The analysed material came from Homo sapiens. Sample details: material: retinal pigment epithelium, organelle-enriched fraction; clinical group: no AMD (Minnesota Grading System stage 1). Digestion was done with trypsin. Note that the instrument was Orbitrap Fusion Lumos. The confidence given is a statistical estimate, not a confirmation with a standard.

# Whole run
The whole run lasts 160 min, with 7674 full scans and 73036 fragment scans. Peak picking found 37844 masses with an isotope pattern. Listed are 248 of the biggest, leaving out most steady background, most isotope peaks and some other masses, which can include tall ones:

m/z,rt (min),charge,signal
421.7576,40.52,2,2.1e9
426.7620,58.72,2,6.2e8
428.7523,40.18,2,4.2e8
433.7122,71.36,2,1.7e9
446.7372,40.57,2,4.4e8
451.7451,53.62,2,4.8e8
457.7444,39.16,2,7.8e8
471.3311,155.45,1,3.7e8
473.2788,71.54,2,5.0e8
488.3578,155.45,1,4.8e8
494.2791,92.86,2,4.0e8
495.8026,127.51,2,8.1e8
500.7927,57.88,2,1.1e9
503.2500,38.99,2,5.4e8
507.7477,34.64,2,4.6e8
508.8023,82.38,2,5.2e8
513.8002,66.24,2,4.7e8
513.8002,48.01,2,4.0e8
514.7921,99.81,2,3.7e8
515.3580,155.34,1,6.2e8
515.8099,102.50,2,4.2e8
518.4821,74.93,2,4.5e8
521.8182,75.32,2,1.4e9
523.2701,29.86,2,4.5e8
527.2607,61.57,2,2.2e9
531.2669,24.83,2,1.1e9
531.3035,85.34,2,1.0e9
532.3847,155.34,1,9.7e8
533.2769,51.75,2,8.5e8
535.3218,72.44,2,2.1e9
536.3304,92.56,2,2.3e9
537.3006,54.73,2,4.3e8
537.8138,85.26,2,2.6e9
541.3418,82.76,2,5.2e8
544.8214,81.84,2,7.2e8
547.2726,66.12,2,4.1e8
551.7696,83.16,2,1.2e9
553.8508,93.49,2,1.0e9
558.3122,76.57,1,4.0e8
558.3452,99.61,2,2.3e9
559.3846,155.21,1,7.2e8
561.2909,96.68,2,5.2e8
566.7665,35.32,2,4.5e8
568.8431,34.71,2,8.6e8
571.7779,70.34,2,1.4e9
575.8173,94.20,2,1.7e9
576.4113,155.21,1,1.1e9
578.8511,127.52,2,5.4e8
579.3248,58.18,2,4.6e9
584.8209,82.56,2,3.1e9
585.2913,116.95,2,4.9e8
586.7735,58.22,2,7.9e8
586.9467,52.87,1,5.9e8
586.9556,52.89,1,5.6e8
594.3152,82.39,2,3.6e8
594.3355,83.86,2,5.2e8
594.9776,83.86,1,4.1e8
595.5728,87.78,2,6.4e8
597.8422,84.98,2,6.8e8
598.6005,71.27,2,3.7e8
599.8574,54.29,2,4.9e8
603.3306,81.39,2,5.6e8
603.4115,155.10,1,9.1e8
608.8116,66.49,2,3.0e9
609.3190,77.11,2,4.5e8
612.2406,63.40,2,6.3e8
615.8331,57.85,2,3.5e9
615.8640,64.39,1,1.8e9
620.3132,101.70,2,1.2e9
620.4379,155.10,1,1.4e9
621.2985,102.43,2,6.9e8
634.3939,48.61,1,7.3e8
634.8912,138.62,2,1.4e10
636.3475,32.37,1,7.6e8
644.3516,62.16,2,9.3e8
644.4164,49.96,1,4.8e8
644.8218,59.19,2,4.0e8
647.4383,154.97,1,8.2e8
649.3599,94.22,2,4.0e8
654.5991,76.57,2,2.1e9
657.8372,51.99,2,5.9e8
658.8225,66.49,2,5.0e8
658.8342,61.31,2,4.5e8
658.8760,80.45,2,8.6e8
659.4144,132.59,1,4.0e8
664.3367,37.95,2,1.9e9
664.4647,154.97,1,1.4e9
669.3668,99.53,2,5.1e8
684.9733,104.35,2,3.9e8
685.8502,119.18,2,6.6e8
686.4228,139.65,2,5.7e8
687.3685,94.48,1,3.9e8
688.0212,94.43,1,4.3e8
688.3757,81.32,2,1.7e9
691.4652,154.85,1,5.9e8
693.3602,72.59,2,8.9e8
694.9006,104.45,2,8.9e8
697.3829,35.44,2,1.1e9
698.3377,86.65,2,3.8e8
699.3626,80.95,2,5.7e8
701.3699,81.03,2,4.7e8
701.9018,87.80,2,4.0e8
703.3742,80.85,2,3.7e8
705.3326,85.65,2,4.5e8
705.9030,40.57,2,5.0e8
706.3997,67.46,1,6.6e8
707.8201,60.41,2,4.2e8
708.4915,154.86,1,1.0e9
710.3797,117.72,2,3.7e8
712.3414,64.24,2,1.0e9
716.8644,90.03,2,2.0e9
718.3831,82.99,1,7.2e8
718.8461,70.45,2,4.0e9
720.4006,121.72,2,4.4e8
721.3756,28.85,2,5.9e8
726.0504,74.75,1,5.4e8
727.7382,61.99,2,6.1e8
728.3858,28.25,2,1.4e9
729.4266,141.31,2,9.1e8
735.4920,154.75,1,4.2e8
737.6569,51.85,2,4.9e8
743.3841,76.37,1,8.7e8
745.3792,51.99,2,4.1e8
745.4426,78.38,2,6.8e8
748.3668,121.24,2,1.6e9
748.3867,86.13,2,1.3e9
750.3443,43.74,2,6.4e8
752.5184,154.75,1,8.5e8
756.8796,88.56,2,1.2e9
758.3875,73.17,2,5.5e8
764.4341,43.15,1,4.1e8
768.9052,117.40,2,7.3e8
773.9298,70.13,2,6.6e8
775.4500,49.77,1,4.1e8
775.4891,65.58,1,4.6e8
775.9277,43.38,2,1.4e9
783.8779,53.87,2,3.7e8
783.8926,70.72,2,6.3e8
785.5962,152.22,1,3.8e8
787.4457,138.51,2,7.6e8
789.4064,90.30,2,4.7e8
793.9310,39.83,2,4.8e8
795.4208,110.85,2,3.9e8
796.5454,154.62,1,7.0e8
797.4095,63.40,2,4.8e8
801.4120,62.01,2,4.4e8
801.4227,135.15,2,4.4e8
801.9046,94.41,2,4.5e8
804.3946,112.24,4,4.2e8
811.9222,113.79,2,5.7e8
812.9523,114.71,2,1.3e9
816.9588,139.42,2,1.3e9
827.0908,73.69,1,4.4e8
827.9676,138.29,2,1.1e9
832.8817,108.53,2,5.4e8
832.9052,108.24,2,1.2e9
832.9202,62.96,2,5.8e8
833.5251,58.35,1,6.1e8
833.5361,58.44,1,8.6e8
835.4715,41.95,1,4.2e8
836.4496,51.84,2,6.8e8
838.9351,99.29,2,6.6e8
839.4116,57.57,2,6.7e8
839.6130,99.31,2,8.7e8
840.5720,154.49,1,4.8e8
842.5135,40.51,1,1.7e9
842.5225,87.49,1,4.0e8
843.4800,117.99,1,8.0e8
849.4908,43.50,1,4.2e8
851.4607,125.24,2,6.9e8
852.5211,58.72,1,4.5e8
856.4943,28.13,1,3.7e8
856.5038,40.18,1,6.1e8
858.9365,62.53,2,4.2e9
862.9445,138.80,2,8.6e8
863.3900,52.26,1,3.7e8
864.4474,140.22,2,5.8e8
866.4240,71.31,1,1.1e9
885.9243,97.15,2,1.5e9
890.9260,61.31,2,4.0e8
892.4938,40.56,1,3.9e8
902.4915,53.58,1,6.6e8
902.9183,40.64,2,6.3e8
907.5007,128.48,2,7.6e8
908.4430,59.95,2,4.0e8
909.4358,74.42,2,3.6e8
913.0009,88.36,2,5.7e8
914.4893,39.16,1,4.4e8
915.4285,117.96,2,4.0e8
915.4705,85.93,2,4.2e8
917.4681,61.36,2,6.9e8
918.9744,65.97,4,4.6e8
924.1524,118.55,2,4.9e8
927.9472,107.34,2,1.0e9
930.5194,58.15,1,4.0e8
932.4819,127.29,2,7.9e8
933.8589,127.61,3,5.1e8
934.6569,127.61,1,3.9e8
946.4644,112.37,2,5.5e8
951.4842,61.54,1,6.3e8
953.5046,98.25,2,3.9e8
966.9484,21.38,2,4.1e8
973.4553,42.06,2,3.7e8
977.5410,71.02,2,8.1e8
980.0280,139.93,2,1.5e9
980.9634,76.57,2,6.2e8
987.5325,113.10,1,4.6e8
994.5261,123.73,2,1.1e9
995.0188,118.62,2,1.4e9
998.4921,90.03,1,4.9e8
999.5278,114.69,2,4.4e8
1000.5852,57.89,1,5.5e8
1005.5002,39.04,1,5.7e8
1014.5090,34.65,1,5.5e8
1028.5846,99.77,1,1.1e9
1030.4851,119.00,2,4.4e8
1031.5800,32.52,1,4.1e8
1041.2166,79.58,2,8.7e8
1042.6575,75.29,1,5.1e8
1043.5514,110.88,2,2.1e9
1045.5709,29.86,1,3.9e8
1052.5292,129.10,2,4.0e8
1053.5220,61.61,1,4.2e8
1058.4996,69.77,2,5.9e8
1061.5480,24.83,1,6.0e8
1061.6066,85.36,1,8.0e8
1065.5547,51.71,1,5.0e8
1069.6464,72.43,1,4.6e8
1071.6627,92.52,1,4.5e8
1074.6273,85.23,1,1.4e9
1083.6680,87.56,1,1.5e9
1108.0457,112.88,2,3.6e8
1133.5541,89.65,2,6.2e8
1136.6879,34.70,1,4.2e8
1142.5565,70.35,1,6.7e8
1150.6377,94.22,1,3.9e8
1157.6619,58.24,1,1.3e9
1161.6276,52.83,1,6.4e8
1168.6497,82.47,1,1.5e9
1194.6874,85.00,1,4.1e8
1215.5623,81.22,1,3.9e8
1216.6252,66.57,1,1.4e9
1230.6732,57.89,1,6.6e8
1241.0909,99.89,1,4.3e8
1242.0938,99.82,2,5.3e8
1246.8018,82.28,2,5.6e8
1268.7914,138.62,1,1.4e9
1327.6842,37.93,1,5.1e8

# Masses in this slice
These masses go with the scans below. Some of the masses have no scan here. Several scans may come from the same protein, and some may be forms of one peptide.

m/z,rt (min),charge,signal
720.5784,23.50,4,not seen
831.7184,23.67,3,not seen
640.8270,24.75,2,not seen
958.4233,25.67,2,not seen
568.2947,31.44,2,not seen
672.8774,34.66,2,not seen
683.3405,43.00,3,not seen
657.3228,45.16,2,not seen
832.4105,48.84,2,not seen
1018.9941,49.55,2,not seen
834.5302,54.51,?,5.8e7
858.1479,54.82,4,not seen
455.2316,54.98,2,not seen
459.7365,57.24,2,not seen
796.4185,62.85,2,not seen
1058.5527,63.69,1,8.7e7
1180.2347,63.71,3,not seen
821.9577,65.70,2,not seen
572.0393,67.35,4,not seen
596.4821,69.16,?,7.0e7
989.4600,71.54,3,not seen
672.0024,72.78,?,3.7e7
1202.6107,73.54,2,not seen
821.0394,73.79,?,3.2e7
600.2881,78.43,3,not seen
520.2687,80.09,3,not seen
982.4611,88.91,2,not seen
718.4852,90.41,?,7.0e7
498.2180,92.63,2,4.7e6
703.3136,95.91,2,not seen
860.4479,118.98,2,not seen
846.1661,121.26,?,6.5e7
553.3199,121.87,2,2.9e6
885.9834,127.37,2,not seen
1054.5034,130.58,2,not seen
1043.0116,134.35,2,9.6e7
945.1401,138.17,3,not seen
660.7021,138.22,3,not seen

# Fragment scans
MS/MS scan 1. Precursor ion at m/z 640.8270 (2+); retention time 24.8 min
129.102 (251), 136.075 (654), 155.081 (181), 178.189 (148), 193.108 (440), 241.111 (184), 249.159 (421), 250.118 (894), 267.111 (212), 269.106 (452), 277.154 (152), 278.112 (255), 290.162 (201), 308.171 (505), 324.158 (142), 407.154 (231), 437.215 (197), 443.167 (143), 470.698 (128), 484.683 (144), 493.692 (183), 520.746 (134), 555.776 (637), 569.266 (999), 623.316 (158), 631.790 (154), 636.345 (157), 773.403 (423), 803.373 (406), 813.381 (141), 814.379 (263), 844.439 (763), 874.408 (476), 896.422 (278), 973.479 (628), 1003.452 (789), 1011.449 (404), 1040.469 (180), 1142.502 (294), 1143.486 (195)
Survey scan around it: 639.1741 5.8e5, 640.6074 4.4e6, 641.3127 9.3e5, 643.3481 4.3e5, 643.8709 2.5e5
Labelled peaks: y_5 at 636.345; y_6 +H at 773.403; y_7 +A at 844.439; y_8 +E at 973.479; y_9(2+) +H at 555.776; b_3 +GLH at 308.171; b_4 +E at 437.215; b_3-H2O at 290.162; Imm-Y at 136.075
Shortlist:
1. GLHEAHQLYGR, probability 99%
Source protein: Glutathione hydrolase 7 (GGT7, Q9UJ14)

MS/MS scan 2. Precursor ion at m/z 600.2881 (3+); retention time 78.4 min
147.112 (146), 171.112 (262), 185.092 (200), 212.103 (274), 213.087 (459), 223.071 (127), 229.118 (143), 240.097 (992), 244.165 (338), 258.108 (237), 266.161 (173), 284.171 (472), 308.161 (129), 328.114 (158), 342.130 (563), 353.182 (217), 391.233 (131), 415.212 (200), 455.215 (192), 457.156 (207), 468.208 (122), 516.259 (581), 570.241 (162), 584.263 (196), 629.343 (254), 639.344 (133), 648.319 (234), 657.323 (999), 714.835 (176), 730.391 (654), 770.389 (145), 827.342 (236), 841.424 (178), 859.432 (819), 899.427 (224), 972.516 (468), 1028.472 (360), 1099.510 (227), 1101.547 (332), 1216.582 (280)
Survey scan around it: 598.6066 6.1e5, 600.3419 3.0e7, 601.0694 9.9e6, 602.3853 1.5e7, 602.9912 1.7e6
Labelled peaks: y_1 +K at 147.112; y_2 +H at 284.171; y_3 +M at 415.212; y_4 +T at 516.259; y_5 +I at 629.343; y_6 +T at 730.391; y_7 +E at 859.432; y_8 +L at 972.516; y_10 +DE at 1216.582; y_11(2+) +P at 657.323; y_12(2+) +D at 714.835; b_2 +EQ at 258.108; b_7 at 827.342; y_2-H2O at 266.161; y_7-H2O at 841.424; y_11-H2O(2+) at 648.319; b_2-H2O at 240.097; b_3-H2O at 353.182; b_4-H2O at 468.208; internal DP-CO at 185.092; internal DP at 213.087; internal LD at 229.118; internal DPD at 328.114; internal PDE at 342.130; internal PDEL at 455.215; internal DPDE at 457.156
Shortlist:
1. EQLDPDELETITMHK, probability 99%
Source protein: UDP-glucose:glycoprotein glucosyltransferase 1 (UGGT1, Q9NYU2)

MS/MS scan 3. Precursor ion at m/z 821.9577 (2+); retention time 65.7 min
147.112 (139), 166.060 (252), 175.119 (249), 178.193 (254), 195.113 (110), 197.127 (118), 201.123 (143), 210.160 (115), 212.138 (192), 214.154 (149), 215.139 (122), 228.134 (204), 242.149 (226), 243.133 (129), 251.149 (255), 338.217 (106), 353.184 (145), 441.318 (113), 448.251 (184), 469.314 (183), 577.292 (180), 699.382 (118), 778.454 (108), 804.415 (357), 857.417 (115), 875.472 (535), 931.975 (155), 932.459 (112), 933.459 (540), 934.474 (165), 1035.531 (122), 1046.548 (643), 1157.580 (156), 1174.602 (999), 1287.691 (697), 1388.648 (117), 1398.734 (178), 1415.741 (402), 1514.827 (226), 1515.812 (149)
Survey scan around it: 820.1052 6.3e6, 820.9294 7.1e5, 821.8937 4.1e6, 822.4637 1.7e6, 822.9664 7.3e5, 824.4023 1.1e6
Labelled peaks: y_1 +R at 175.119; y_4 +SSV at 448.251; y_5 +E at 577.292; y_7 +NL at 804.415; y_8 +E at 933.459; y_9 +L at 1046.548; y_10 +Q at 1174.602; y_11 +I at 1287.691; y_12 +Q at 1415.741; y_13 +V at 1514.827; b_4 at 469.314; y_10-NH3 at 1157.580; y_12-NH3 at 1398.734; y_12-H2O(2+) at 699.382; b_2-H2O at 210.160; b_3-H2O at 338.217; a_4 at 441.318; internal QI-CO at 214.154; internal LE-CO at 215.139; internal VQ at 228.134; internal QI at 242.149; internal LE at 243.133
Shortlist:
1. KVQIQLENLESSVR, probability 99%
Source protein: Plexin-B1 (PLXNB1, O43157)

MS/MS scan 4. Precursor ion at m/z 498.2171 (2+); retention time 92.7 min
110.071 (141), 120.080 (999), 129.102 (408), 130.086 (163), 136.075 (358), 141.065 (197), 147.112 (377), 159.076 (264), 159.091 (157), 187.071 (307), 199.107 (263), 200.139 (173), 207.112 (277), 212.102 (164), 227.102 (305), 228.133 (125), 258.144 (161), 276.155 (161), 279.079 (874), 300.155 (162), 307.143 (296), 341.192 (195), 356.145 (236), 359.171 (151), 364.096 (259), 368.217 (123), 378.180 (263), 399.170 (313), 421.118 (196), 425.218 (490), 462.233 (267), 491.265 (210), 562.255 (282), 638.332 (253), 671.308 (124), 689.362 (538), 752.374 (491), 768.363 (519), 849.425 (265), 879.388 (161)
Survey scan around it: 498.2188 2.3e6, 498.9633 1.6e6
Labelled peaks: y_1 +K at 147.112; y_2 +E at 276.155; y_3 +W at 462.233; y_6 +GGL at 689.362; b_3 +C[Pyro-carbamidomethyl]YG at 364.096; b_4 +G at 421.118; y_1-H2O at 129.102; y_1-NH3 at 130.086; y_2-H2O at 258.144; a_2 at 279.079; internal GGL at 228.133; Imm-Y at 136.075; Imm-W at 159.091
Shortlist:
1. C[Pyro-carbamidomethyl]YGGLWEK, probability 75%
Source protein: Inositol polyphosphate 5-phosphatase K (INPP5K, Q9BT40), if the peptide is right

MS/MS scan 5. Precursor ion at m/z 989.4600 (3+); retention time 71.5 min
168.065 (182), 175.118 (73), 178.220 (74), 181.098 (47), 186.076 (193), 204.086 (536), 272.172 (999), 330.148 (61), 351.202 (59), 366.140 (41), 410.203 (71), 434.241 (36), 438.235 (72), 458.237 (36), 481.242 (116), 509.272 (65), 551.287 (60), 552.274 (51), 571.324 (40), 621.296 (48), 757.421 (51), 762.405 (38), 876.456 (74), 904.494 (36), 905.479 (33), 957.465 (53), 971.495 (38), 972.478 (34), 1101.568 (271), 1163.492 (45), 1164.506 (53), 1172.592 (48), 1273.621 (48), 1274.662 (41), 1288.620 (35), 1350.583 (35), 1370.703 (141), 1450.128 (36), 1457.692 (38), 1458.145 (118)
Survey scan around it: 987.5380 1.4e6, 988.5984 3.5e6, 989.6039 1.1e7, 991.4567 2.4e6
Labelled peaks: y_3 +TWK at 434.241; y_7 at 876.456; y_9 +PQ at 1101.568; y_9(2+) at 551.287; y_12 +PTA at 1370.703; b_3 +MPT at 330.148; b_10-NH3 at 1163.492
Shortlist:
1. MPTFESEETKDTEAPTAPQNSQLTWK, probability 90%
Source protein: Striatin-3 (STRN3, Q13033)

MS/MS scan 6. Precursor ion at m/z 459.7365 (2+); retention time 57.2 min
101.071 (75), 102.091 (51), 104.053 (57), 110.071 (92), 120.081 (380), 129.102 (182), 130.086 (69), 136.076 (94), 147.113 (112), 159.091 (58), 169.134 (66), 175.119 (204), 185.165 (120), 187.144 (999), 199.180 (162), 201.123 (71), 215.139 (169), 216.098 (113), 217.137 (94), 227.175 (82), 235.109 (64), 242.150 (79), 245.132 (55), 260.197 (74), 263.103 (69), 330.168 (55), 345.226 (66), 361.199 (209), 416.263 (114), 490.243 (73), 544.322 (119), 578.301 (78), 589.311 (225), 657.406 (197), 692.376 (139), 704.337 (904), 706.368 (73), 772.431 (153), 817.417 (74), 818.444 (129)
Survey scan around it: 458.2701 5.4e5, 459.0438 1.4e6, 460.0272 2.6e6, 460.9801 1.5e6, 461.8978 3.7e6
Labelled peaks: y_1 +R at 175.119; y_2 +W at 361.199; y_3 +E at 490.243; y_4 +V at 589.311; y_5 +D at 704.337; y_6 +L at 817.417; b_2 +TL at 215.139; b_3 +D at 330.168; a_2 at 187.144; Imm-W at 159.091
Shortlist:
1. TLDVEWR, probability 99%
Source protein: Plexin-B1 (PLXNB1, O43157)

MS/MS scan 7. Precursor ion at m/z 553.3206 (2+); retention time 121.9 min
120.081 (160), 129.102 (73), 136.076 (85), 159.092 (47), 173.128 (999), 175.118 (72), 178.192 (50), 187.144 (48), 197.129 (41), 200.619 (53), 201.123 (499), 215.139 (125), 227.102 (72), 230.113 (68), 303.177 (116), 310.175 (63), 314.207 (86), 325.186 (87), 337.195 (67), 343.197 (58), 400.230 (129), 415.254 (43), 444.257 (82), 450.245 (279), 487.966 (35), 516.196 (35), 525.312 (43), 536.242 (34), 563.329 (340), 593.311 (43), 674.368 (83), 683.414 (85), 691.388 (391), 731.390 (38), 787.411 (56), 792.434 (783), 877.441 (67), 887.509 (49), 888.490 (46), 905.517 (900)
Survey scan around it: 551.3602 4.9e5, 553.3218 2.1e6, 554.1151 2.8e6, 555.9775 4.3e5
Labelled peaks: y_1 +R at 175.118; y_3 +GA at 303.177; y_4 +F at 450.245; y_5 +I at 563.329; y_6 +Q at 691.388; y_7 +T at 792.434; y_8 +L at 905.517; b_2 +SI at 201.123; b_3 +L at 314.207; b_4 +T at 415.254; y_8-H2O at 887.509; y_8-NH3 at 888.490; y_8-H2O(2+) at 444.257; a_2 at 173.128; internal LT-CO at 187.144; internal LT-H2O at 197.129; internal LT at 215.139; internal TQ at 230.113; internal LTQ-H2O at 325.186; internal LTQ at 343.197; Imm-F at 120.081
Shortlist:
1. SILTQIFGAR, probability 99%
Source protein: Kinase D-interacting substrate of 220 kDa (KIDINS220, Q9ULH0)

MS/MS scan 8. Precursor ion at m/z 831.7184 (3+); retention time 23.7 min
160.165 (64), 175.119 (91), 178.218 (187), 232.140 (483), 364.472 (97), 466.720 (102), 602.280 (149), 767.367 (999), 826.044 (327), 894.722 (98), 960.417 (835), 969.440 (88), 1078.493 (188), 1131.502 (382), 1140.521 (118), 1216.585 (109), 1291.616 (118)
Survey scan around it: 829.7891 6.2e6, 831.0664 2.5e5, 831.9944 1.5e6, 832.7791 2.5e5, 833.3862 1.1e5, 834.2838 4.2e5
Labelled peaks: y_1 +R at 175.119; y_2 +G at 232.140; y_8 at 969.440; y_13(2+) at 767.367; y_20(2+) at 1140.521; b_9 at 960.417; b_11(2+) +SR at 602.280; b_20(2+) at 1131.502; p-NH3(3+) at 826.044
Shortlist:
1. GRC[Carbamidomethyl]EAVTADSRPHSPQYPHDGR, probability 90%
Source protein: 5,6-dihydroxyindole-2-carboxylic acid oxidase (TYRP1, P17643)

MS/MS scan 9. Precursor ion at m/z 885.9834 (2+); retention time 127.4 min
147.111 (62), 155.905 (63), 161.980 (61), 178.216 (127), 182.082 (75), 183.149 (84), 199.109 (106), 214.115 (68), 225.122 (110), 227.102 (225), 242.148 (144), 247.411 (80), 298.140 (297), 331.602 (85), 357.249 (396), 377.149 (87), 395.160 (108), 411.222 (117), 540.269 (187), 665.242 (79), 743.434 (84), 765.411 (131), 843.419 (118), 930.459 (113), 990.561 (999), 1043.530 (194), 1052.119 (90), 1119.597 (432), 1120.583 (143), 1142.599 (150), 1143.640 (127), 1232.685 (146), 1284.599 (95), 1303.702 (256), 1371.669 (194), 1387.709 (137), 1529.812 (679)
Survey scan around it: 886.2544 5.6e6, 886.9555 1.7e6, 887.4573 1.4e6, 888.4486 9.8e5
Labelled peaks: y_8 at 990.561; y_9 +E at 1119.597; y_10 +L at 1232.685; y_13 +PEA at 1529.812; y_13(2+) at 765.411; b_2 +LQ at 242.148; b_2-NH3 at 225.122; internal PE at 227.102; internal PEA at 298.140; internal PEAL at 411.222
Shortlist:
1. LQPEALEPIYSLELR, probability 90%
Source protein: AP-5 complex subunit beta-1 (AP5B1, Q2VPB7)

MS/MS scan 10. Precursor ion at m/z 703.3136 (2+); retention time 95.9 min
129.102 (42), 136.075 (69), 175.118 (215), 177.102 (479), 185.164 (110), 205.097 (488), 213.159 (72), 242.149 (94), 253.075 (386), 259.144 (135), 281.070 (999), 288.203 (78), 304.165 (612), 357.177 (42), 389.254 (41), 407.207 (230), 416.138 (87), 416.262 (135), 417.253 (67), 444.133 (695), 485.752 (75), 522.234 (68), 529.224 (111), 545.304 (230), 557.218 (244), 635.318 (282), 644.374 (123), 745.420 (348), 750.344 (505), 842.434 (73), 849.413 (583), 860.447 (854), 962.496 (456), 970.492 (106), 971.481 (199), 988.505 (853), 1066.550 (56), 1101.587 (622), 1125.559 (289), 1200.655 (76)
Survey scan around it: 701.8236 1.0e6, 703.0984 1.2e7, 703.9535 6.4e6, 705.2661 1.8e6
Labelled peaks: y_1 +R at 175.118; y_3 +TM at 407.207; y_4 +D at 522.234; y_5 +L at 635.318; y_6 +D at 750.344; y_7 +V at 849.413; y_8 +L at 962.496; y_9 +Y at 1125.559; b_2 +C[Pyro-carbamidomethyl]H at 281.070; b_3 +Y at 444.133; b_4 +L at 557.218; a_2 at 253.075; a_3 at 416.138; a_4 at 529.224; internal LV-CO at 185.164; internal LV at 213.159; Imm-Y at 136.075
Shortlist:
1. C[Pyro-carbamidomethyl]HYLVDLDTMR, probability 75%
Source protein: Alpha-1,2-mannosyltransferase ALG9 (ALG9, Q9H6U8), if the peptide is right

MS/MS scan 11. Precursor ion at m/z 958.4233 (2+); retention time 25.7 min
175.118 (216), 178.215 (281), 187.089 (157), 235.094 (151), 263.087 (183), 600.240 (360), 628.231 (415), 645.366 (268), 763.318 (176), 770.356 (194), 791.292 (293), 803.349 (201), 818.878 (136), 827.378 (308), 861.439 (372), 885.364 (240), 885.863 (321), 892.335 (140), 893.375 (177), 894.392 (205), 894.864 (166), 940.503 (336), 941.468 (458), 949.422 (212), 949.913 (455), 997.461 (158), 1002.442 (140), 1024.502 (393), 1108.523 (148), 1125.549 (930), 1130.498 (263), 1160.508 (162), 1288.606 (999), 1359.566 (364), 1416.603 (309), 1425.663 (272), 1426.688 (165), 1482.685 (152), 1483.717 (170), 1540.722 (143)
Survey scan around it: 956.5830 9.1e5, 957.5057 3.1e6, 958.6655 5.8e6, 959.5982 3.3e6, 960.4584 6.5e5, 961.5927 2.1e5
Labelled peaks: y_5 at 645.366; y_7 +SE at 861.439; y_8 +Y at 1024.502; y_9 +T at 1125.549; y_10 +Y at 1288.606; y_11 +H at 1425.663; y_12 +G at 1482.685; y_13(2+) +G at 770.356; y_14(2+) +N at 827.378; b_2 +MM at 263.087; b_6 at 628.231; b_7 +Y at 791.292; b_8 +T at 892.335; b_15(2+) at 885.364; y_9-NH3 at 1108.523; y_14-NH3(2+) at 818.878; a_2 at 235.094; p-H2O(2+) at 949.422; p-NH3(2+) at 949.913; b_15(2+)+i at 885.863
Shortlist:
1. MMNGGHYTYSENRVEK, probability 99%
Source protein: Parkinson disease protein 7 (PARK7, Q99497)
Another precursor seems to contribute: RPC[Carbamidomethyl]PYEQAQGGDGPEEQ, 2+, precursor 959.40. Ions: b_6 at 803.349; b_8 at 1002.442; b_9 at 1130.498; b_12 at 1359.566

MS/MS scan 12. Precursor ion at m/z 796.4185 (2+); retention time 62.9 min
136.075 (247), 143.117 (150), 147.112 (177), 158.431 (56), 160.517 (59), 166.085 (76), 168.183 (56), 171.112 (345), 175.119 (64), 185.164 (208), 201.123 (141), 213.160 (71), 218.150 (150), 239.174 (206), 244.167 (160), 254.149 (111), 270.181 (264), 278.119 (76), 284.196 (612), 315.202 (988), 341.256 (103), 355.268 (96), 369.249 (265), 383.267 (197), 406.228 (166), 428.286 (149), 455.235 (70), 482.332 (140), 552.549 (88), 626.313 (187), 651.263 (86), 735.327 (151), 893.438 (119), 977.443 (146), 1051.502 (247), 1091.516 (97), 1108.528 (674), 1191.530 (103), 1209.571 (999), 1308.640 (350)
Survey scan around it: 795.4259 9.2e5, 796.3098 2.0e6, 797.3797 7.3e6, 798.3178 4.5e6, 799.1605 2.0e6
Labelled peaks: y_1 +K at 147.112; y_2 +A at 218.150; y_4 +ST at 406.228; y_6 +GY at 626.313; y_9 +D[Dehydrated]GI at 893.438; y_11 +GT at 1051.502; y_12 +G at 1108.528; y_13 +T at 1209.571; y_14 +V at 1308.640; b_2 +VA at 171.112; b_3 +I at 284.196; b_4 +V at 383.267; y_2-NH3 at 201.123; a_2 at 143.117; a_4 at 355.268; internal IV-CO at 185.164; internal IV at 213.160; Imm-Y at 136.075
Shortlist:
1. VAIVTGGTD[Dehydrated]GIGYSTAK, probability 80%
Source protein: Polyprenol dehydrogenase (DHRSX, Q8N5I4), if the peptide is right

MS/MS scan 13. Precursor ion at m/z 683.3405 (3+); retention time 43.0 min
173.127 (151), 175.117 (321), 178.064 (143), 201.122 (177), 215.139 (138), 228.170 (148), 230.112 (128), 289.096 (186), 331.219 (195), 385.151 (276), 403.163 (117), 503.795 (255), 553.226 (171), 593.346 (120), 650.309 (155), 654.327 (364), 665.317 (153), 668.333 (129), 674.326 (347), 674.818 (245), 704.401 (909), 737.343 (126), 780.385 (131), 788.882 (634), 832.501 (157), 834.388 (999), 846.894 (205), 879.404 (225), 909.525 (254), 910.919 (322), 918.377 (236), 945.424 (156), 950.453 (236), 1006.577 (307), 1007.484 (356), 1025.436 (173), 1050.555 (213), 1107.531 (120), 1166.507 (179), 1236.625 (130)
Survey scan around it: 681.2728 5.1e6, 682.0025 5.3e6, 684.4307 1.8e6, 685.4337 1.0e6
Labelled peaks: y_1 +R at 175.117; y_6 at 704.401; y_7 +K at 832.501; y_9 +SM at 1050.555; y_11 +GE at 1236.625; y_14(2+) +PDQ at 788.882; y_16(2+) +ED at 910.919; y_17(3+) +K at 650.309; b_2 +VK at 228.170; y_12-NH3(2+) at 674.326; y_14-NH3(2+) at 780.385
Shortlist:
1. VKEDPDQGESMKPLTFAR, probability 90%
Source protein: Glycosyltransferase 8 domain-containing protein 1 (GLT8D1, Q68CQ7)

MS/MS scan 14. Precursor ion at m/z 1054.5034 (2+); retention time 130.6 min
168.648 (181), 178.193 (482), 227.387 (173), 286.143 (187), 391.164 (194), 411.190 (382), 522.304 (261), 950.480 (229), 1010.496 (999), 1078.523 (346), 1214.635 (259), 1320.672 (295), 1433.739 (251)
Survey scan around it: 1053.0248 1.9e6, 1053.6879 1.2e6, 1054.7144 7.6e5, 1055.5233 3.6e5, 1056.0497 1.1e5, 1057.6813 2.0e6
Labelled peaks: y_8 at 1010.496; b_4 at 411.190
Shortlist:
1. [Gln->pyro-Glu]-QIEGLDQSMLPQYC[Carbamidomethyl]TTIK, probability 60%
Source protein: Kinase D-interacting substrate of 220 kDa (KIDINS220, Q9ULH0), if the peptide is right

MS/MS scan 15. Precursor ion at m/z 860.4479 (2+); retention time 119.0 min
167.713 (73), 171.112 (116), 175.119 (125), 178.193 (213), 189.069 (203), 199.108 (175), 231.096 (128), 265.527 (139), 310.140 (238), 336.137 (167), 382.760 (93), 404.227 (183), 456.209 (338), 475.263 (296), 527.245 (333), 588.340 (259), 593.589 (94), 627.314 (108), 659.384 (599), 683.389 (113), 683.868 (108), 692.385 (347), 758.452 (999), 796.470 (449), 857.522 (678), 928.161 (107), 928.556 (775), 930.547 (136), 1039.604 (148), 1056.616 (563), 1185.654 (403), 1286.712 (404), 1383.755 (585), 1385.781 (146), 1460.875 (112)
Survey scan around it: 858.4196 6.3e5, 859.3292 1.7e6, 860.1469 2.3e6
Labelled peaks: -
Shortlist: no peptide assigned
Part of the spectrum fits: MGFPTEQAVVALAATGR, 2+, precursor 859.95. Ions: y_1 at 175.119; b_2 at 189.069; b_3 at 336.137; y_4 at 404.227; y_5 at 475.263; y_7 at 659.384; y_8 at 758.452; y_9 at 857.522; y_10 at 928.556; y_11 at 1056.616; y_12 at 1185.654; y_13 at 1286.712; y_14 at 1383.755

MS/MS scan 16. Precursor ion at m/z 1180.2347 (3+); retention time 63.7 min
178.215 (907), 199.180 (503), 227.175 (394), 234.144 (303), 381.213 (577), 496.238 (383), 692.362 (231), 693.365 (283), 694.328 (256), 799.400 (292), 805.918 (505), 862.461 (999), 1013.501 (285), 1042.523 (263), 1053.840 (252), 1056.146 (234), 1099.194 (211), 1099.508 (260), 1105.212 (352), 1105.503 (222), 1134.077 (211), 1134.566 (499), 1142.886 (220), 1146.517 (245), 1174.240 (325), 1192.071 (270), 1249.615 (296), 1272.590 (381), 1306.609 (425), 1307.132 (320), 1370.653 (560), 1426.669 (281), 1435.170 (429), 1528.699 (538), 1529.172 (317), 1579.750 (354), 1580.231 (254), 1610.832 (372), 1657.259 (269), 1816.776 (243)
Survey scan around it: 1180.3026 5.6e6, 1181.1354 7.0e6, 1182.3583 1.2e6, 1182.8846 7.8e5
Labelled peaks: y_2 +SK at 234.144; y_3 +F at 381.213; y_4 +D at 496.238; y_6 +PV at 692.362; y_14 at 1610.832; y_14(2+) at 805.918; y_15(2+) +L at 862.461; y_20(2+) at 1134.077; y_23(2+) +DDD at 1306.609; y_24(2+) +K at 1370.653; y_25(2+) +E at 1435.170; b_2 +LL at 227.175; b_6 at 799.400; b_8 +KD at 1042.523; b_10 +DD at 1272.590; b_19(2+) at 1146.517; b_27(2+) at 1579.750; y_25-NH3(2+) at 1426.669; a_2 at 199.180; p-H2O(3+) at 1174.240
Shortlist:
1. LLEQWEKDDDIEEGDLPEHKRP[Oxidation]SAPVDFSK, probability 20%
2. LLEQWEKDDDIEEGDLP[Oxidation]EHKRPSAPVDFSK, probability 10%
3. LLEQWEKDDDIEEGDLPEH[Oxidation]KRPSAPVDFSK, probability 5%
Source protein: LRP chaperone MESD (MESD, Q14696), if the peptide is right

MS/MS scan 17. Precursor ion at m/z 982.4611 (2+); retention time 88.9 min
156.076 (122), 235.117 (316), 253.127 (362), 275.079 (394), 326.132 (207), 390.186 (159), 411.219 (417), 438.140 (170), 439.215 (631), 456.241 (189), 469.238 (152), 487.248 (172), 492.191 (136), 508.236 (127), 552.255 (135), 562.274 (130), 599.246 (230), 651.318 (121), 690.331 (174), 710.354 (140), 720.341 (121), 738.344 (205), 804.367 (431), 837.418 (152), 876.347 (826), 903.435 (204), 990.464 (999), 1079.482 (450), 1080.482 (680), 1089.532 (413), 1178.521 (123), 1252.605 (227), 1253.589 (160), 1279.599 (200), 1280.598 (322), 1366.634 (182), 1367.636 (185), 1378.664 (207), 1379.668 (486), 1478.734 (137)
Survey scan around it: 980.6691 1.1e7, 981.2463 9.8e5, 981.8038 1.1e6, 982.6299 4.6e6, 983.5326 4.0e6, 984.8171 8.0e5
Labelled peaks: -
Shortlist: none found

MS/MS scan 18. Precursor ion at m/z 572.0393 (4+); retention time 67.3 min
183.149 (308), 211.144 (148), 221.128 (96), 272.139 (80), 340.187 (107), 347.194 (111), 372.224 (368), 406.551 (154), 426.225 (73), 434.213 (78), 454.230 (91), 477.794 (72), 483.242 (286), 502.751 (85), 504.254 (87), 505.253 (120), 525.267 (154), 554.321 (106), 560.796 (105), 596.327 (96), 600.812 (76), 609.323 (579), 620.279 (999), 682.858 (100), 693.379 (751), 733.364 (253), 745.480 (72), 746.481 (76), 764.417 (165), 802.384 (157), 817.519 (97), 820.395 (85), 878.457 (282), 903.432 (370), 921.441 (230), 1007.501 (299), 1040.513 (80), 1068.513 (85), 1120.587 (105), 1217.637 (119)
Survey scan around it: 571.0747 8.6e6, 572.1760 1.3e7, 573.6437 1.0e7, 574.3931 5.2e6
Labelled peaks: y_3 +HNR at 426.225; y_4 +G at 483.242; y_5 +I at 596.327; y_6 +P at 693.379; y_6(2+) at 347.194; y_7 +A at 764.417; y_8 +N at 878.457; y_9 +E at 1007.501; y_9(2+) at 504.254; y_10 +L at 1120.587; y_10(2+) at 560.796; y_11 +P at 1217.637; y_11(2+) at 609.323; y_11(3+) at 406.551; y_12(2+) +F at 682.858; b_3 +RYN at 434.213; b_4 +A at 505.253; b_5 +D at 620.279; b_6 +I at 733.364; b_7 +S at 820.395; b_8 +T at 921.441; b_9 +F at 1068.513; y_2-NH3 at 272.139; y_11-NH3(2+) at 600.812; b_7-H2O at 802.384; b_8-H2O at 903.432; a_9 at 1040.513; internal PL-CO at 183.149; internal PL at 211.144; internal PLE at 340.187; internal PLEN at 454.230; internal PLENA at 525.267
Shortlist:
1. RYNADISTFPLENAPIGHNR, probability 99%
Source protein: 5,6-dihydroxyindole-2-carboxylic acid oxidase (TYRP1, P17643)

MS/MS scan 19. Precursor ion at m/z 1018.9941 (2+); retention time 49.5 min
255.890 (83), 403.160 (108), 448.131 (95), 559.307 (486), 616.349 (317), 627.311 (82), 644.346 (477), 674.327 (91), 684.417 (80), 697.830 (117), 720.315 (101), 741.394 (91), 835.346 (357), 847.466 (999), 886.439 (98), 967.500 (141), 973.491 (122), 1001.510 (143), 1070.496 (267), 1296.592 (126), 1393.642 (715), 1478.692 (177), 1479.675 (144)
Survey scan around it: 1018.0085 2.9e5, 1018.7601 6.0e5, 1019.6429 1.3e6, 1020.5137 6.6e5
Labelled peaks: y_5 at 559.307; y_6 +D at 674.327; y_10 at 1070.496; y_12 +PE at 1296.592; y_13 +P at 1393.642; b_5 at 644.346; b_6 +P at 741.394; b_5-NH3 at 627.311; a_5 at 616.349; internal LEC[Carbamidomethyl] at 403.160
Shortlist:
1. KLEC[Carbamidomethyl]LPPEPSPDDPESVK, probability 90%
Source protein: FAS-associated factor 2 (FAF2, Q96CS3)

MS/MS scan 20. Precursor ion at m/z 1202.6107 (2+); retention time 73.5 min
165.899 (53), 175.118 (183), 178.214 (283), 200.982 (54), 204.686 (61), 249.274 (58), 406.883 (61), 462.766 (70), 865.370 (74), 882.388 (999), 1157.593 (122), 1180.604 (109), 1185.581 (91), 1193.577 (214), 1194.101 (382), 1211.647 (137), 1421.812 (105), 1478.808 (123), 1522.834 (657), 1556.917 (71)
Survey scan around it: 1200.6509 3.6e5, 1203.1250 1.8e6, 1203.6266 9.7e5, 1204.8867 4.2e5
Labelled peaks: y_1 +R at 175.118; y_11 at 1211.647; y_13 +PI at 1421.812; y_14 +T at 1522.834; b_8 at 882.388; b_11 +TPI at 1193.577; b_8-NH3 at 865.370; p-NH3(2+) at 1194.101
Shortlist:
1. RQPC[Carbamidomethyl]AGPDTPIPPASHFSLSLR, probability 60%
Source protein: Inositol polyphosphate 5-phosphatase K (INPP5K, Q9BT40), if the peptide is right

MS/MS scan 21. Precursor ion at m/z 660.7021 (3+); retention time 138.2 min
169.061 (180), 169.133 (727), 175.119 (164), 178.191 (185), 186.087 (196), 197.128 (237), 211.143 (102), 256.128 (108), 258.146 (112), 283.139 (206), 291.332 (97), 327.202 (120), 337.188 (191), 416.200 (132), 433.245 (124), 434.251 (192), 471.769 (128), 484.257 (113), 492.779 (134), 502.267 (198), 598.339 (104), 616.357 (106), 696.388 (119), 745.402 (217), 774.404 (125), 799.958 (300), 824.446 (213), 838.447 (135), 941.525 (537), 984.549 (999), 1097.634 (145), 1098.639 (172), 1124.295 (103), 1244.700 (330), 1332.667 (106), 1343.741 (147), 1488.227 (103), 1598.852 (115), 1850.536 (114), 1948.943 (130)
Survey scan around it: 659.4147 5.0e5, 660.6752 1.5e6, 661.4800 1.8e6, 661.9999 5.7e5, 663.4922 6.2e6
Labelled peaks: y_6 at 774.404; y_8 +PL at 984.549; y_8(2+) at 492.779; y_9 +L at 1097.634; y_10 +F at 1244.700; y_14(2+) at 799.958; b_2 +AN at 186.087; b_3 +P at 283.139; b_2-NH3 at 169.061; b_14-NH3(2+) at 745.402; internal PAS at 256.128; internal ASV at 258.146; internal PASVF at 502.267; y_9+i at 1098.639
Shortlist:
1. ANPVPASVFLPLYHDLVK, probability 90%
Source protein: Protein FAM161A (FAM161A, Q3B820)

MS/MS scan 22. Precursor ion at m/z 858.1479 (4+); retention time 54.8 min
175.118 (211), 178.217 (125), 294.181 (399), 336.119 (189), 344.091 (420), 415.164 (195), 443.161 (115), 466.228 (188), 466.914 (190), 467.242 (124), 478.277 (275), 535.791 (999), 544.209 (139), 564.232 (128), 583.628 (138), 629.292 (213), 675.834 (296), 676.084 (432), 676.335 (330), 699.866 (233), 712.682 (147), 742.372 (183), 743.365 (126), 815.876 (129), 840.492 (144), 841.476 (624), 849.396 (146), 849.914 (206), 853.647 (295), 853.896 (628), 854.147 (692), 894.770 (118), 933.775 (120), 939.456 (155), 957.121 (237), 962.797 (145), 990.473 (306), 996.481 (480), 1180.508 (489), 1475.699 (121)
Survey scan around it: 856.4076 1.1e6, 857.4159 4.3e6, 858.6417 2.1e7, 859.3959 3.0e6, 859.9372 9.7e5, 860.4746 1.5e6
Labelled peaks: y_1 +R at 175.118; y_7(2+) at 478.277; y_8(2+) +D at 535.791; y_11(2+) +GRD at 699.866; y_11(3+) at 466.914; y_17(3+) at 712.682; y_24(3+) at 962.797; y_25(3+) +T at 996.481; b_3 +C[Pyro-carbamidomethyl]EA at 344.091; b_4 +V at 443.161; b_5 +T at 544.209; b_21(2+) at 1180.508; a_4 at 415.164; p-H2O(4+) at 853.647; p-NH3(4+) at 853.896; p-NH3(4+)+i at 854.147
Shortlist:
1. C[Pyro-carbamidomethyl]EAVTADSRPHSPQYPHDGRDDREVWPLR, probability 40%
Source protein: 5,6-dihydroxyindole-2-carboxylic acid oxidase (TYRP1, P17643), if the peptide is right

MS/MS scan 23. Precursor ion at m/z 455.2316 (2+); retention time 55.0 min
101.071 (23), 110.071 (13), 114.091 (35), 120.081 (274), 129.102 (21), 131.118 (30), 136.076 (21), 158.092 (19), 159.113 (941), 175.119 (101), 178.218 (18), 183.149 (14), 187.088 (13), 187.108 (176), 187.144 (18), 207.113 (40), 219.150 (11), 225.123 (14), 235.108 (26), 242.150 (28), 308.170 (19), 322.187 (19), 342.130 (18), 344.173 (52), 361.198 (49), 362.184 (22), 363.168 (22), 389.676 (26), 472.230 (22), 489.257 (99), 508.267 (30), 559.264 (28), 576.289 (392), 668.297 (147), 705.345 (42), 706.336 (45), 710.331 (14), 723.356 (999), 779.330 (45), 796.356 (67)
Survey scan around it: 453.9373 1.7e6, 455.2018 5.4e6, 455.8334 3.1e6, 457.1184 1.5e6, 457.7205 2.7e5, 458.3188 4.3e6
Labelled peaks: y_1 +R at 175.119; y_2 +W at 361.198; y_3 +Q at 489.257; y_4 +S at 576.289; y_5 +F at 723.356; y_5(2+) at 362.184; b_2 +SV at 187.108; y_1-NH3 at 158.092; y_2-NH3 at 344.173; y_3-NH3 at 472.230; y_4-NH3 at 559.264; y_5-H2O at 705.345; y_5-NH3 at 706.336; a_2 at 159.113; internal FS-CO at 207.113; internal FS at 235.108; internal FSQ at 363.168; Imm-Q at 101.071; Imm-F at 120.081
Shortlist:
1. SVFSQWR, probability 99%
Source protein: 5,6-dihydroxyindole-2-carboxylic acid oxidase (TYRP1, P17643)

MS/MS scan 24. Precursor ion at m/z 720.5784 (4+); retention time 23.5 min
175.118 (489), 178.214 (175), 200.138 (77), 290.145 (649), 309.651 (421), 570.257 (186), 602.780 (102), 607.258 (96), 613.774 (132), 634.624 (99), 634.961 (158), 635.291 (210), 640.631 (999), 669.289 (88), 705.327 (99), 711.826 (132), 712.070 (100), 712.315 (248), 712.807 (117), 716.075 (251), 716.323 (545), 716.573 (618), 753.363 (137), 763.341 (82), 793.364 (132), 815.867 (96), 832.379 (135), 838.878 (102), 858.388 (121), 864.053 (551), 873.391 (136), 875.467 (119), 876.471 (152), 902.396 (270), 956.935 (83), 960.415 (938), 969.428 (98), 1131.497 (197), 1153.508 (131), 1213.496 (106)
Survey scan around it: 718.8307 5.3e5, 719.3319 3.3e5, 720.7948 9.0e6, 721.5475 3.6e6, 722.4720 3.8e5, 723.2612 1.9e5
Against scan 8, this peptide measures about 386.15 Da heavier. Recurring here: that scan's b_9, b_20(2+) and y_1.
Labelled peaks: y_1 +R at 175.118; y_2 +D at 290.145; y_5(2+) +GRD at 309.651; y_14(2+) at 838.878; y_16(3+) +SR at 640.631; b_9 at 960.415; b_17(2+) at 956.935; b_19(3+) +PH at 716.323; b_20(2+) +D at 1131.497; b_23(3+) +GRD at 864.053; b_24(3+) +D at 902.396; p-H2O(4+) at 716.075
Shortlist:
1. GRC[Carbamidomethyl]EAVTADSRPHSPQYPHDGRDDR, probability 90%
Source protein: 5,6-dihydroxyindole-2-carboxylic acid oxidase (TYRP1, P17643)

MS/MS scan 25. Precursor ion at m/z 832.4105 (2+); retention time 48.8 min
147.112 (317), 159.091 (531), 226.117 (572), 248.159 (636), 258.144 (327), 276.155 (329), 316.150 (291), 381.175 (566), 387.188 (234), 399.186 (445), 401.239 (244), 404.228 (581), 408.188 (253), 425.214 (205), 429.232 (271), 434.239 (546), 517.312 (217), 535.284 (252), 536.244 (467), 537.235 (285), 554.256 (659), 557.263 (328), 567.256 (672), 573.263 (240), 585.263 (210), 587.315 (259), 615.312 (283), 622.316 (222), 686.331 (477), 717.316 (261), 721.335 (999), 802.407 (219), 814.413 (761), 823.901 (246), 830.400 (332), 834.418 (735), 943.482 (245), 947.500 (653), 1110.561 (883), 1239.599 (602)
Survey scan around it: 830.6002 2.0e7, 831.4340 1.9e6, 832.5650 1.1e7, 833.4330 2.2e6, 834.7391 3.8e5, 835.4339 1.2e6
Labelled peaks: y_1 +K at 147.112; y_2 +E at 276.155; y_7 at 721.335; y_8 +L at 834.418; y_9 +L at 947.500; y_10 +Y at 1110.561; y_11 +E at 1239.599; b_4 at 425.214; b_5 +E at 554.256; b_6 +Y at 717.316; b_7 +L at 830.400; b_8 +L at 943.482; y_2-H2O at 258.144; y_3-H2O at 387.188; b_4-NH3 at 408.188; b_5-H2O at 536.244; b_5-NH3 at 537.235; b_13-NH3(2+) at 686.331; a_7 at 802.407; p-NH3(2+) at 823.901
Shortlist:
1. [Gln->pyro-Glu]-QANKEYLLGSTAEEK, probability 99%
Source protein: Eukaryotic translation elongation factor 1 epsilon-1 (EEF1E1, O43324)

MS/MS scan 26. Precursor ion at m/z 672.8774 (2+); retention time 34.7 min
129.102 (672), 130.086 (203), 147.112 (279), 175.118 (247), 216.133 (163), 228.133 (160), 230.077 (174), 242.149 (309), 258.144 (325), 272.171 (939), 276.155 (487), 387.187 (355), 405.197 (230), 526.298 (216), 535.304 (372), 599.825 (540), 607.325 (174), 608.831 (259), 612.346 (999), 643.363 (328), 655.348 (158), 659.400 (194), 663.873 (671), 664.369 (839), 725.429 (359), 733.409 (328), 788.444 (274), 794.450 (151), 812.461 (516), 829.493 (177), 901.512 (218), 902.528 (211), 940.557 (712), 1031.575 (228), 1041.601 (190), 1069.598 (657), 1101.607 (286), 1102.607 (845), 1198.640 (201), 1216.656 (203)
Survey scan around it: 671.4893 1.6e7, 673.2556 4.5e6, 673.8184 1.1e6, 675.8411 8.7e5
Labelled peaks: y_1 +K at 147.112; y_2 +E at 276.155; y_3 +E at 405.197; y_6 +LSK at 733.409; b_5 at 612.346; b_6 +L at 725.429; b_7 +S at 812.461; b_8 +K at 940.557; b_9 +E at 1069.598; b_9(2+) at 535.304; b_10 +E at 1198.640; b_10(2+) at 599.825; y_1-H2O at 129.102; y_1-NH3 at 130.086; y_2-H2O at 258.144; y_3-H2O at 387.187; b_7-H2O at 794.450; b_9-H2O(2+) at 526.298; a_9 at 1041.601; p-H2O(2+) at 663.873; p-NH3(2+) at 664.369; internal SK at 216.133; internal NL at 228.133
Shortlist:
1. RNLLDLSKEEK, probability 99%
Source protein: 5,6-dihydroxyindole-2-carboxylic acid oxidase (TYRP1, P17643)

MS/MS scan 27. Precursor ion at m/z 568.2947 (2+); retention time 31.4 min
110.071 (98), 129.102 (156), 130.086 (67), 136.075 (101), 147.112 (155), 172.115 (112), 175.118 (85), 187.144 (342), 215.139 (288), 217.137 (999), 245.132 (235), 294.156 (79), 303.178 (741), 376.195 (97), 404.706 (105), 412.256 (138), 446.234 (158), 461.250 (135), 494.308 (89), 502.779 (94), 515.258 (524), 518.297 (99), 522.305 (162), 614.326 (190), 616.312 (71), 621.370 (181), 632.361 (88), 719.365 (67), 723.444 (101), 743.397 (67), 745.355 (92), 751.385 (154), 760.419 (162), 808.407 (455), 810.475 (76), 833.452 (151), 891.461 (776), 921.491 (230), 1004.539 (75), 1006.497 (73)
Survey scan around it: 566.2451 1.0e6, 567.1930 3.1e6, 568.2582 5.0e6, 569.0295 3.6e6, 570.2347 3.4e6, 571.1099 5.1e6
Labelled peaks: y_1 +K at 147.112; y_5 at 632.361; y_6 +Q at 760.419; y_7 +M at 891.461; y_7(2+) at 446.234; y_8 +I at 1004.539; y_8(2+) at 502.779; b_2 +MI at 245.132; y_1-H2O at 129.102; y_1-NH3 at 130.086; y_6-NH3 at 743.397; a_2 at 217.137
Shortlist:
1. MIMQDKLEK, probability 99%
Source protein: Heat shock 70 kDa protein 4 (HSPA4, P34932) (or a close relative)
Another precursor seems to contribute: TLIGHVPDQR, 2+, precursor 568.31. Ions: y_1 at 175.118; b_2 at 215.139; y_2 at 303.178; y_4 at 515.258; b_5 at 522.305; y_5 at 614.326; b_6 at 621.370; y_6 at 751.385; y_7 at 808.407; b_8 at 833.452; y_8 at 921.491

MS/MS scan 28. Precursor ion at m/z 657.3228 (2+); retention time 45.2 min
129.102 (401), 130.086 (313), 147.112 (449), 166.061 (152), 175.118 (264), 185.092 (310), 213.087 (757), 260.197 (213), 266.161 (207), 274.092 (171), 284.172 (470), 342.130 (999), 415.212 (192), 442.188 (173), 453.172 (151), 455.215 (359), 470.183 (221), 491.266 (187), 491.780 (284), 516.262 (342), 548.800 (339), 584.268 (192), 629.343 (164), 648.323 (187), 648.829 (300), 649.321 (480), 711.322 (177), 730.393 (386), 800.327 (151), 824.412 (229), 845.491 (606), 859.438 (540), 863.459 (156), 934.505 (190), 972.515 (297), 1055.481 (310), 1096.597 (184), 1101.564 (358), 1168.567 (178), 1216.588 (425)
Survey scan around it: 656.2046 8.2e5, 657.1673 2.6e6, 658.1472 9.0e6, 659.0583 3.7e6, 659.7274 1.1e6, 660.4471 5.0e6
Compared with scan 2, this peptide measures about 485.21 Da lighter. Recurring here: scan 2's y_2, y_3, y_4, y_5, y_6, y_7, y_8 and y_10. Moved by the same mass: scan 2's b_7 to 342.130 (b_3 here).
Labelled peaks: y_1 +K at 147.112; y_2 +H at 284.172; y_3 +M at 415.212; y_4 +T at 516.262; y_5 +I at 629.343; y_6 +T at 730.393; y_7 +E at 859.438; y_8 +L at 972.515; y_9 +E at 1101.564; y_10 +D at 1216.588; b_2 +PD at 213.087; b_3 +E at 342.130; b_4 +L at 455.215; b_10(2+) at 584.268; y_1-H2O at 129.102; y_1-NH3 at 130.086; y_2-H2O at 266.161; a_2 at 185.092; p-H2O(2+) at 648.323
Shortlist:
1. PDELETITMHK, probability 99%
Source protein: UDP-glucose:glycoprotein glucosyltransferase 1 (UGGT1, Q9NYU2)

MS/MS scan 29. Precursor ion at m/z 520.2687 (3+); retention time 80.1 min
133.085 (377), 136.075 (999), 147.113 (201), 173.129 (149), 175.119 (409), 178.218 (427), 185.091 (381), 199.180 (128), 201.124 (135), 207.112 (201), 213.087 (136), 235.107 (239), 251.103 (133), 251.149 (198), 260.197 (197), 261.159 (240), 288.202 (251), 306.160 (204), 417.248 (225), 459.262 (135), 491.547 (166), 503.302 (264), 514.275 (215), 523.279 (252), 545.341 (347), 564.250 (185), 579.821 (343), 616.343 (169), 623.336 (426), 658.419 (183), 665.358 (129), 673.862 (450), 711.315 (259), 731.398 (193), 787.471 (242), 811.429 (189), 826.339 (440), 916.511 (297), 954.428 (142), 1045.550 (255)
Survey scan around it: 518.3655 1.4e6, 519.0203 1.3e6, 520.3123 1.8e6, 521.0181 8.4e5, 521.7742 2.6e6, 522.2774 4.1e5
Labelled peaks: y_1 +R at 175.119; y_2 +I at 288.202; y_3 +E at 417.248; y_4 +K at 545.341; y_5 +I at 658.419; y_6 +E at 787.471; y_7 +E at 916.511; y_8 +E at 1045.550; y_8(2+) at 523.279; y_9(2+) +L at 579.821; y_10(2+) +S at 623.336; y_11(2+) +T at 673.862; b_2 +DP at 213.087; a_2 at 185.091; internal SL-CO at 173.129; internal SL at 201.124
Shortlist:
1. DPTSLEEEIKEIR, probability 99%
Source protein: Glycerol-3-phosphate acyltransferase 4 (GPAT4, Q86UL3)

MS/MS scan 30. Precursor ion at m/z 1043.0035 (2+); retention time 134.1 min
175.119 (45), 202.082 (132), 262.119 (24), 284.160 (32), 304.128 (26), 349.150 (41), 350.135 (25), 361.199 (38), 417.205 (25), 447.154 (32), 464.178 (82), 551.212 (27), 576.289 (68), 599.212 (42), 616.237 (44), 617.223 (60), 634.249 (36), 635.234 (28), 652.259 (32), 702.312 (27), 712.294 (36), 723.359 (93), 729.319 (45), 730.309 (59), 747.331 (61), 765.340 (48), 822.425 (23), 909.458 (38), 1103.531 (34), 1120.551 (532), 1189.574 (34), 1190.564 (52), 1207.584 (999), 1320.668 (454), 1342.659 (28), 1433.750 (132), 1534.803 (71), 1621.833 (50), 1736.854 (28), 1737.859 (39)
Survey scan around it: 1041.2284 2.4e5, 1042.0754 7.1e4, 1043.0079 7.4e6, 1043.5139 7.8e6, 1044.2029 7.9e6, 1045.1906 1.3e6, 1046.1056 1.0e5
Against scan 23, this peptide measures about 1175.54 Da heavier. Shared peaks include that scan's y_1, y_2, y_4 and y_5.
Labelled peaks: y_1 +R at 175.119; y_2 +W at 361.199; y_4 +SQ at 576.289; y_5 +F at 723.359; y_6 +V at 822.425; y_7 +S at 909.458; y_9 +PN at 1120.551; y_10 +S at 1207.584; y_11 +I at 1320.668; y_12 +L at 1433.750; y_13 +T at 1534.803; y_14 +S at 1621.833; y_15 +D at 1736.854; b_2 +SN at 202.082; b_3 +F at 349.150; b_4 +D at 464.178; b_5 +S at 551.212; b_6 +T at 652.259; b_7 +L at 765.340; y_9-NH3 at 1103.531; y_10-H2O at 1189.574; y_10-NH3 at 1190.564; b_4-NH3 at 447.154; b_6-H2O at 634.249; b_6-NH3 at 635.234; b_7-H2O at 747.331; internal NF at 262.119; internal FDS at 350.135; y_15+i at 1737.859
Shortlist:
1. SNFDSTLISPNSVFSQWR, probability 99%
Source protein: 5,6-dihydroxyindole-2-carboxylic acid oxidase (TYRP1, P17643)

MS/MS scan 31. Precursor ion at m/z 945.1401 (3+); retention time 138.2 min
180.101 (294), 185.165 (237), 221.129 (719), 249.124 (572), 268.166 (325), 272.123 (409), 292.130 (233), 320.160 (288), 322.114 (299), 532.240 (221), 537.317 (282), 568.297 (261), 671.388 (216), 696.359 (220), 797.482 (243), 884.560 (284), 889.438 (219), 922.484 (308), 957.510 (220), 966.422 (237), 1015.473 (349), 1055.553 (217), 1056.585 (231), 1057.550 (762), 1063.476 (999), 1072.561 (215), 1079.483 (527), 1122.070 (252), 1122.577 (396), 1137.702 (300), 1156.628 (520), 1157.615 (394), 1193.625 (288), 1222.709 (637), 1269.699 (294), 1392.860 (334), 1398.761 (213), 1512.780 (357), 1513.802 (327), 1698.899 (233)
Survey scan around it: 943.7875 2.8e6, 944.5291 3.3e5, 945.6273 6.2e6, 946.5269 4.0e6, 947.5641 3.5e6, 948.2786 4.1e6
Labelled peaks: y_4 at 568.297; y_5 +Q at 696.359; y_8 +TFL at 1057.550; y_9 +V at 1156.628; y_10 +L at 1269.699; y_12 +DQ at 1512.780; y_14 +SV at 1698.899; y_20(2+) at 1122.070; y_21(2+) +A at 1157.615; b_2 +TF at 249.124; b_3 +A at 320.160; a_2 at 221.129; internal AEA at 272.123; y_20(2+)+i at 1122.577
Shortlist:
1. TFAEAAGSGETLSVDQLVTFLQHQQR, probability 90%
Source protein: 1-phosphatidylinositol 4,5-bisphosphate phosphodiesterase delta-1 (PLCD1, P51178)

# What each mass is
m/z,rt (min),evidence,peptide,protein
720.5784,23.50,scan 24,GRC[Carbamidomethyl]EAVTADSRPHSPQYPHDGRDDR,TYRP1
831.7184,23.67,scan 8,GRC[Carbamidomethyl]EAVTADSRPHSPQYPHDGR,TYRP1
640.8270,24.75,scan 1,GLHEAHQLYGR,GGT7
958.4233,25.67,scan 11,MMNGGHYTYSENRVEK,PARK7
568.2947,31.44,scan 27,MIMQDKLEK,HSPA4 (or a close relative)
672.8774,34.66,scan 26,RNLLDLSKEEK,TYRP1
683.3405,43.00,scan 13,VKEDPDQGESMKPLTFAR,GLT8D1
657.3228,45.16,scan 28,PDELETITMHK,UGGT1
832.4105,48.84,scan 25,[Gln->pyro-Glu]-QANKEYLLGSTAEEK,EEF1E1
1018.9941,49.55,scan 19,KLEC[Carbamidomethyl]LPPEPSPDDPESVK,FAF2
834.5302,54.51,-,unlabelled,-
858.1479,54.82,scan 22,C[Pyro-carbamidomethyl]EAVTADSRPHSPQYPHDGRDDREVWPLR (only a guess),"TYRP1, if the peptide is right"
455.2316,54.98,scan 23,SVFSQWR,TYRP1
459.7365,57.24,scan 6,TLDVEWR,PLXNB1
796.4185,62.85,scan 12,VAIVTGGTD[Dehydrated]GIGYSTAK (uncertain),"DHRSX, if the peptide is right"
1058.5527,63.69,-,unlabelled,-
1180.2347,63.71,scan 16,LLEQWEKDDDIEEGDLPEHKRP[Oxidation]SAPVDFSK (only a guess),"MESD, if the peptide is right"
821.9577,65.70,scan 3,KVQIQLENLESSVR,PLXNB1
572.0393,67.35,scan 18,RYNADISTFPLENAPIGHNR,TYRP1
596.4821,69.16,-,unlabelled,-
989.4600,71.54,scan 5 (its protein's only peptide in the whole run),MPTFESEETKDTEAPTAPQNSQLTWK,STRN3 (rests on one peptide)
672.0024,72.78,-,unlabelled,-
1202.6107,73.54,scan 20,RQPC[Carbamidomethyl]AGPDTPIPPASHFSLSLR (uncertain),"INPP5K, if the peptide is right"
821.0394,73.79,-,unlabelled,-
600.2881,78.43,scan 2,EQLDPDELETITMHK,UGGT1
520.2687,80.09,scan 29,DPTSLEEEIKEIR,GPAT4
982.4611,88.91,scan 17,unlabelled,-
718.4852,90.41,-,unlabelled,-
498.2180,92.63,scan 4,C[Pyro-carbamidomethyl]YGGLWEK (uncertain),"INPP5K, if the peptide is right"
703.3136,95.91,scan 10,C[Pyro-carbamidomethyl]HYLVDLDTMR (uncertain),"ALG9, if the peptide is right"
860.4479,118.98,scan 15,unlabelled,-
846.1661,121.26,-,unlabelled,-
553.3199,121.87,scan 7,SILTQIFGAR,KIDINS220
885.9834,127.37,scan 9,LQPEALEPIYSLELR,AP5B1
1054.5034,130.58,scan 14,[Gln->pyro-Glu]-QIEGLDQSMLPQYC[Carbamidomethyl]TTIK (uncertain),"KIDINS220, if the peptide is right"
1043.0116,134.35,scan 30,SNFDSTLISPNSVFSQWR,TYRP1
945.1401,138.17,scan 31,TFAEAAGSGETLSVDQLVTFLQHQQR,PLCD1
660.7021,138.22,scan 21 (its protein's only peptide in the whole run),ANPVPASVFLPLYHDLVK,FAM161A (rests on one peptide)

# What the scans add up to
- Scans 2 and 28: 2 peptides of UDP-glucose:glycoprotein glucosyltransferase 1 (UGGT1, Q9NYU2). These scans cover residues 644-658 of its 1555 residues.
- Scans 3 and 6: 2 peptides of Plexin-B1 (PLXNB1, O43157). These scans cover residues 1524-1537 and 1802-1808 of its 2135 residues.
- Scans 8, 18, 23, 24, 26 and 30: 6 peptides of 5,6-dihydroxyindole-2-carboxylic acid oxidase (TYRP1, P17643). These scans cover residues 63-87, 131-141, 270-287 and 417-436 of its 537 residues. Scan 22 may belong here too.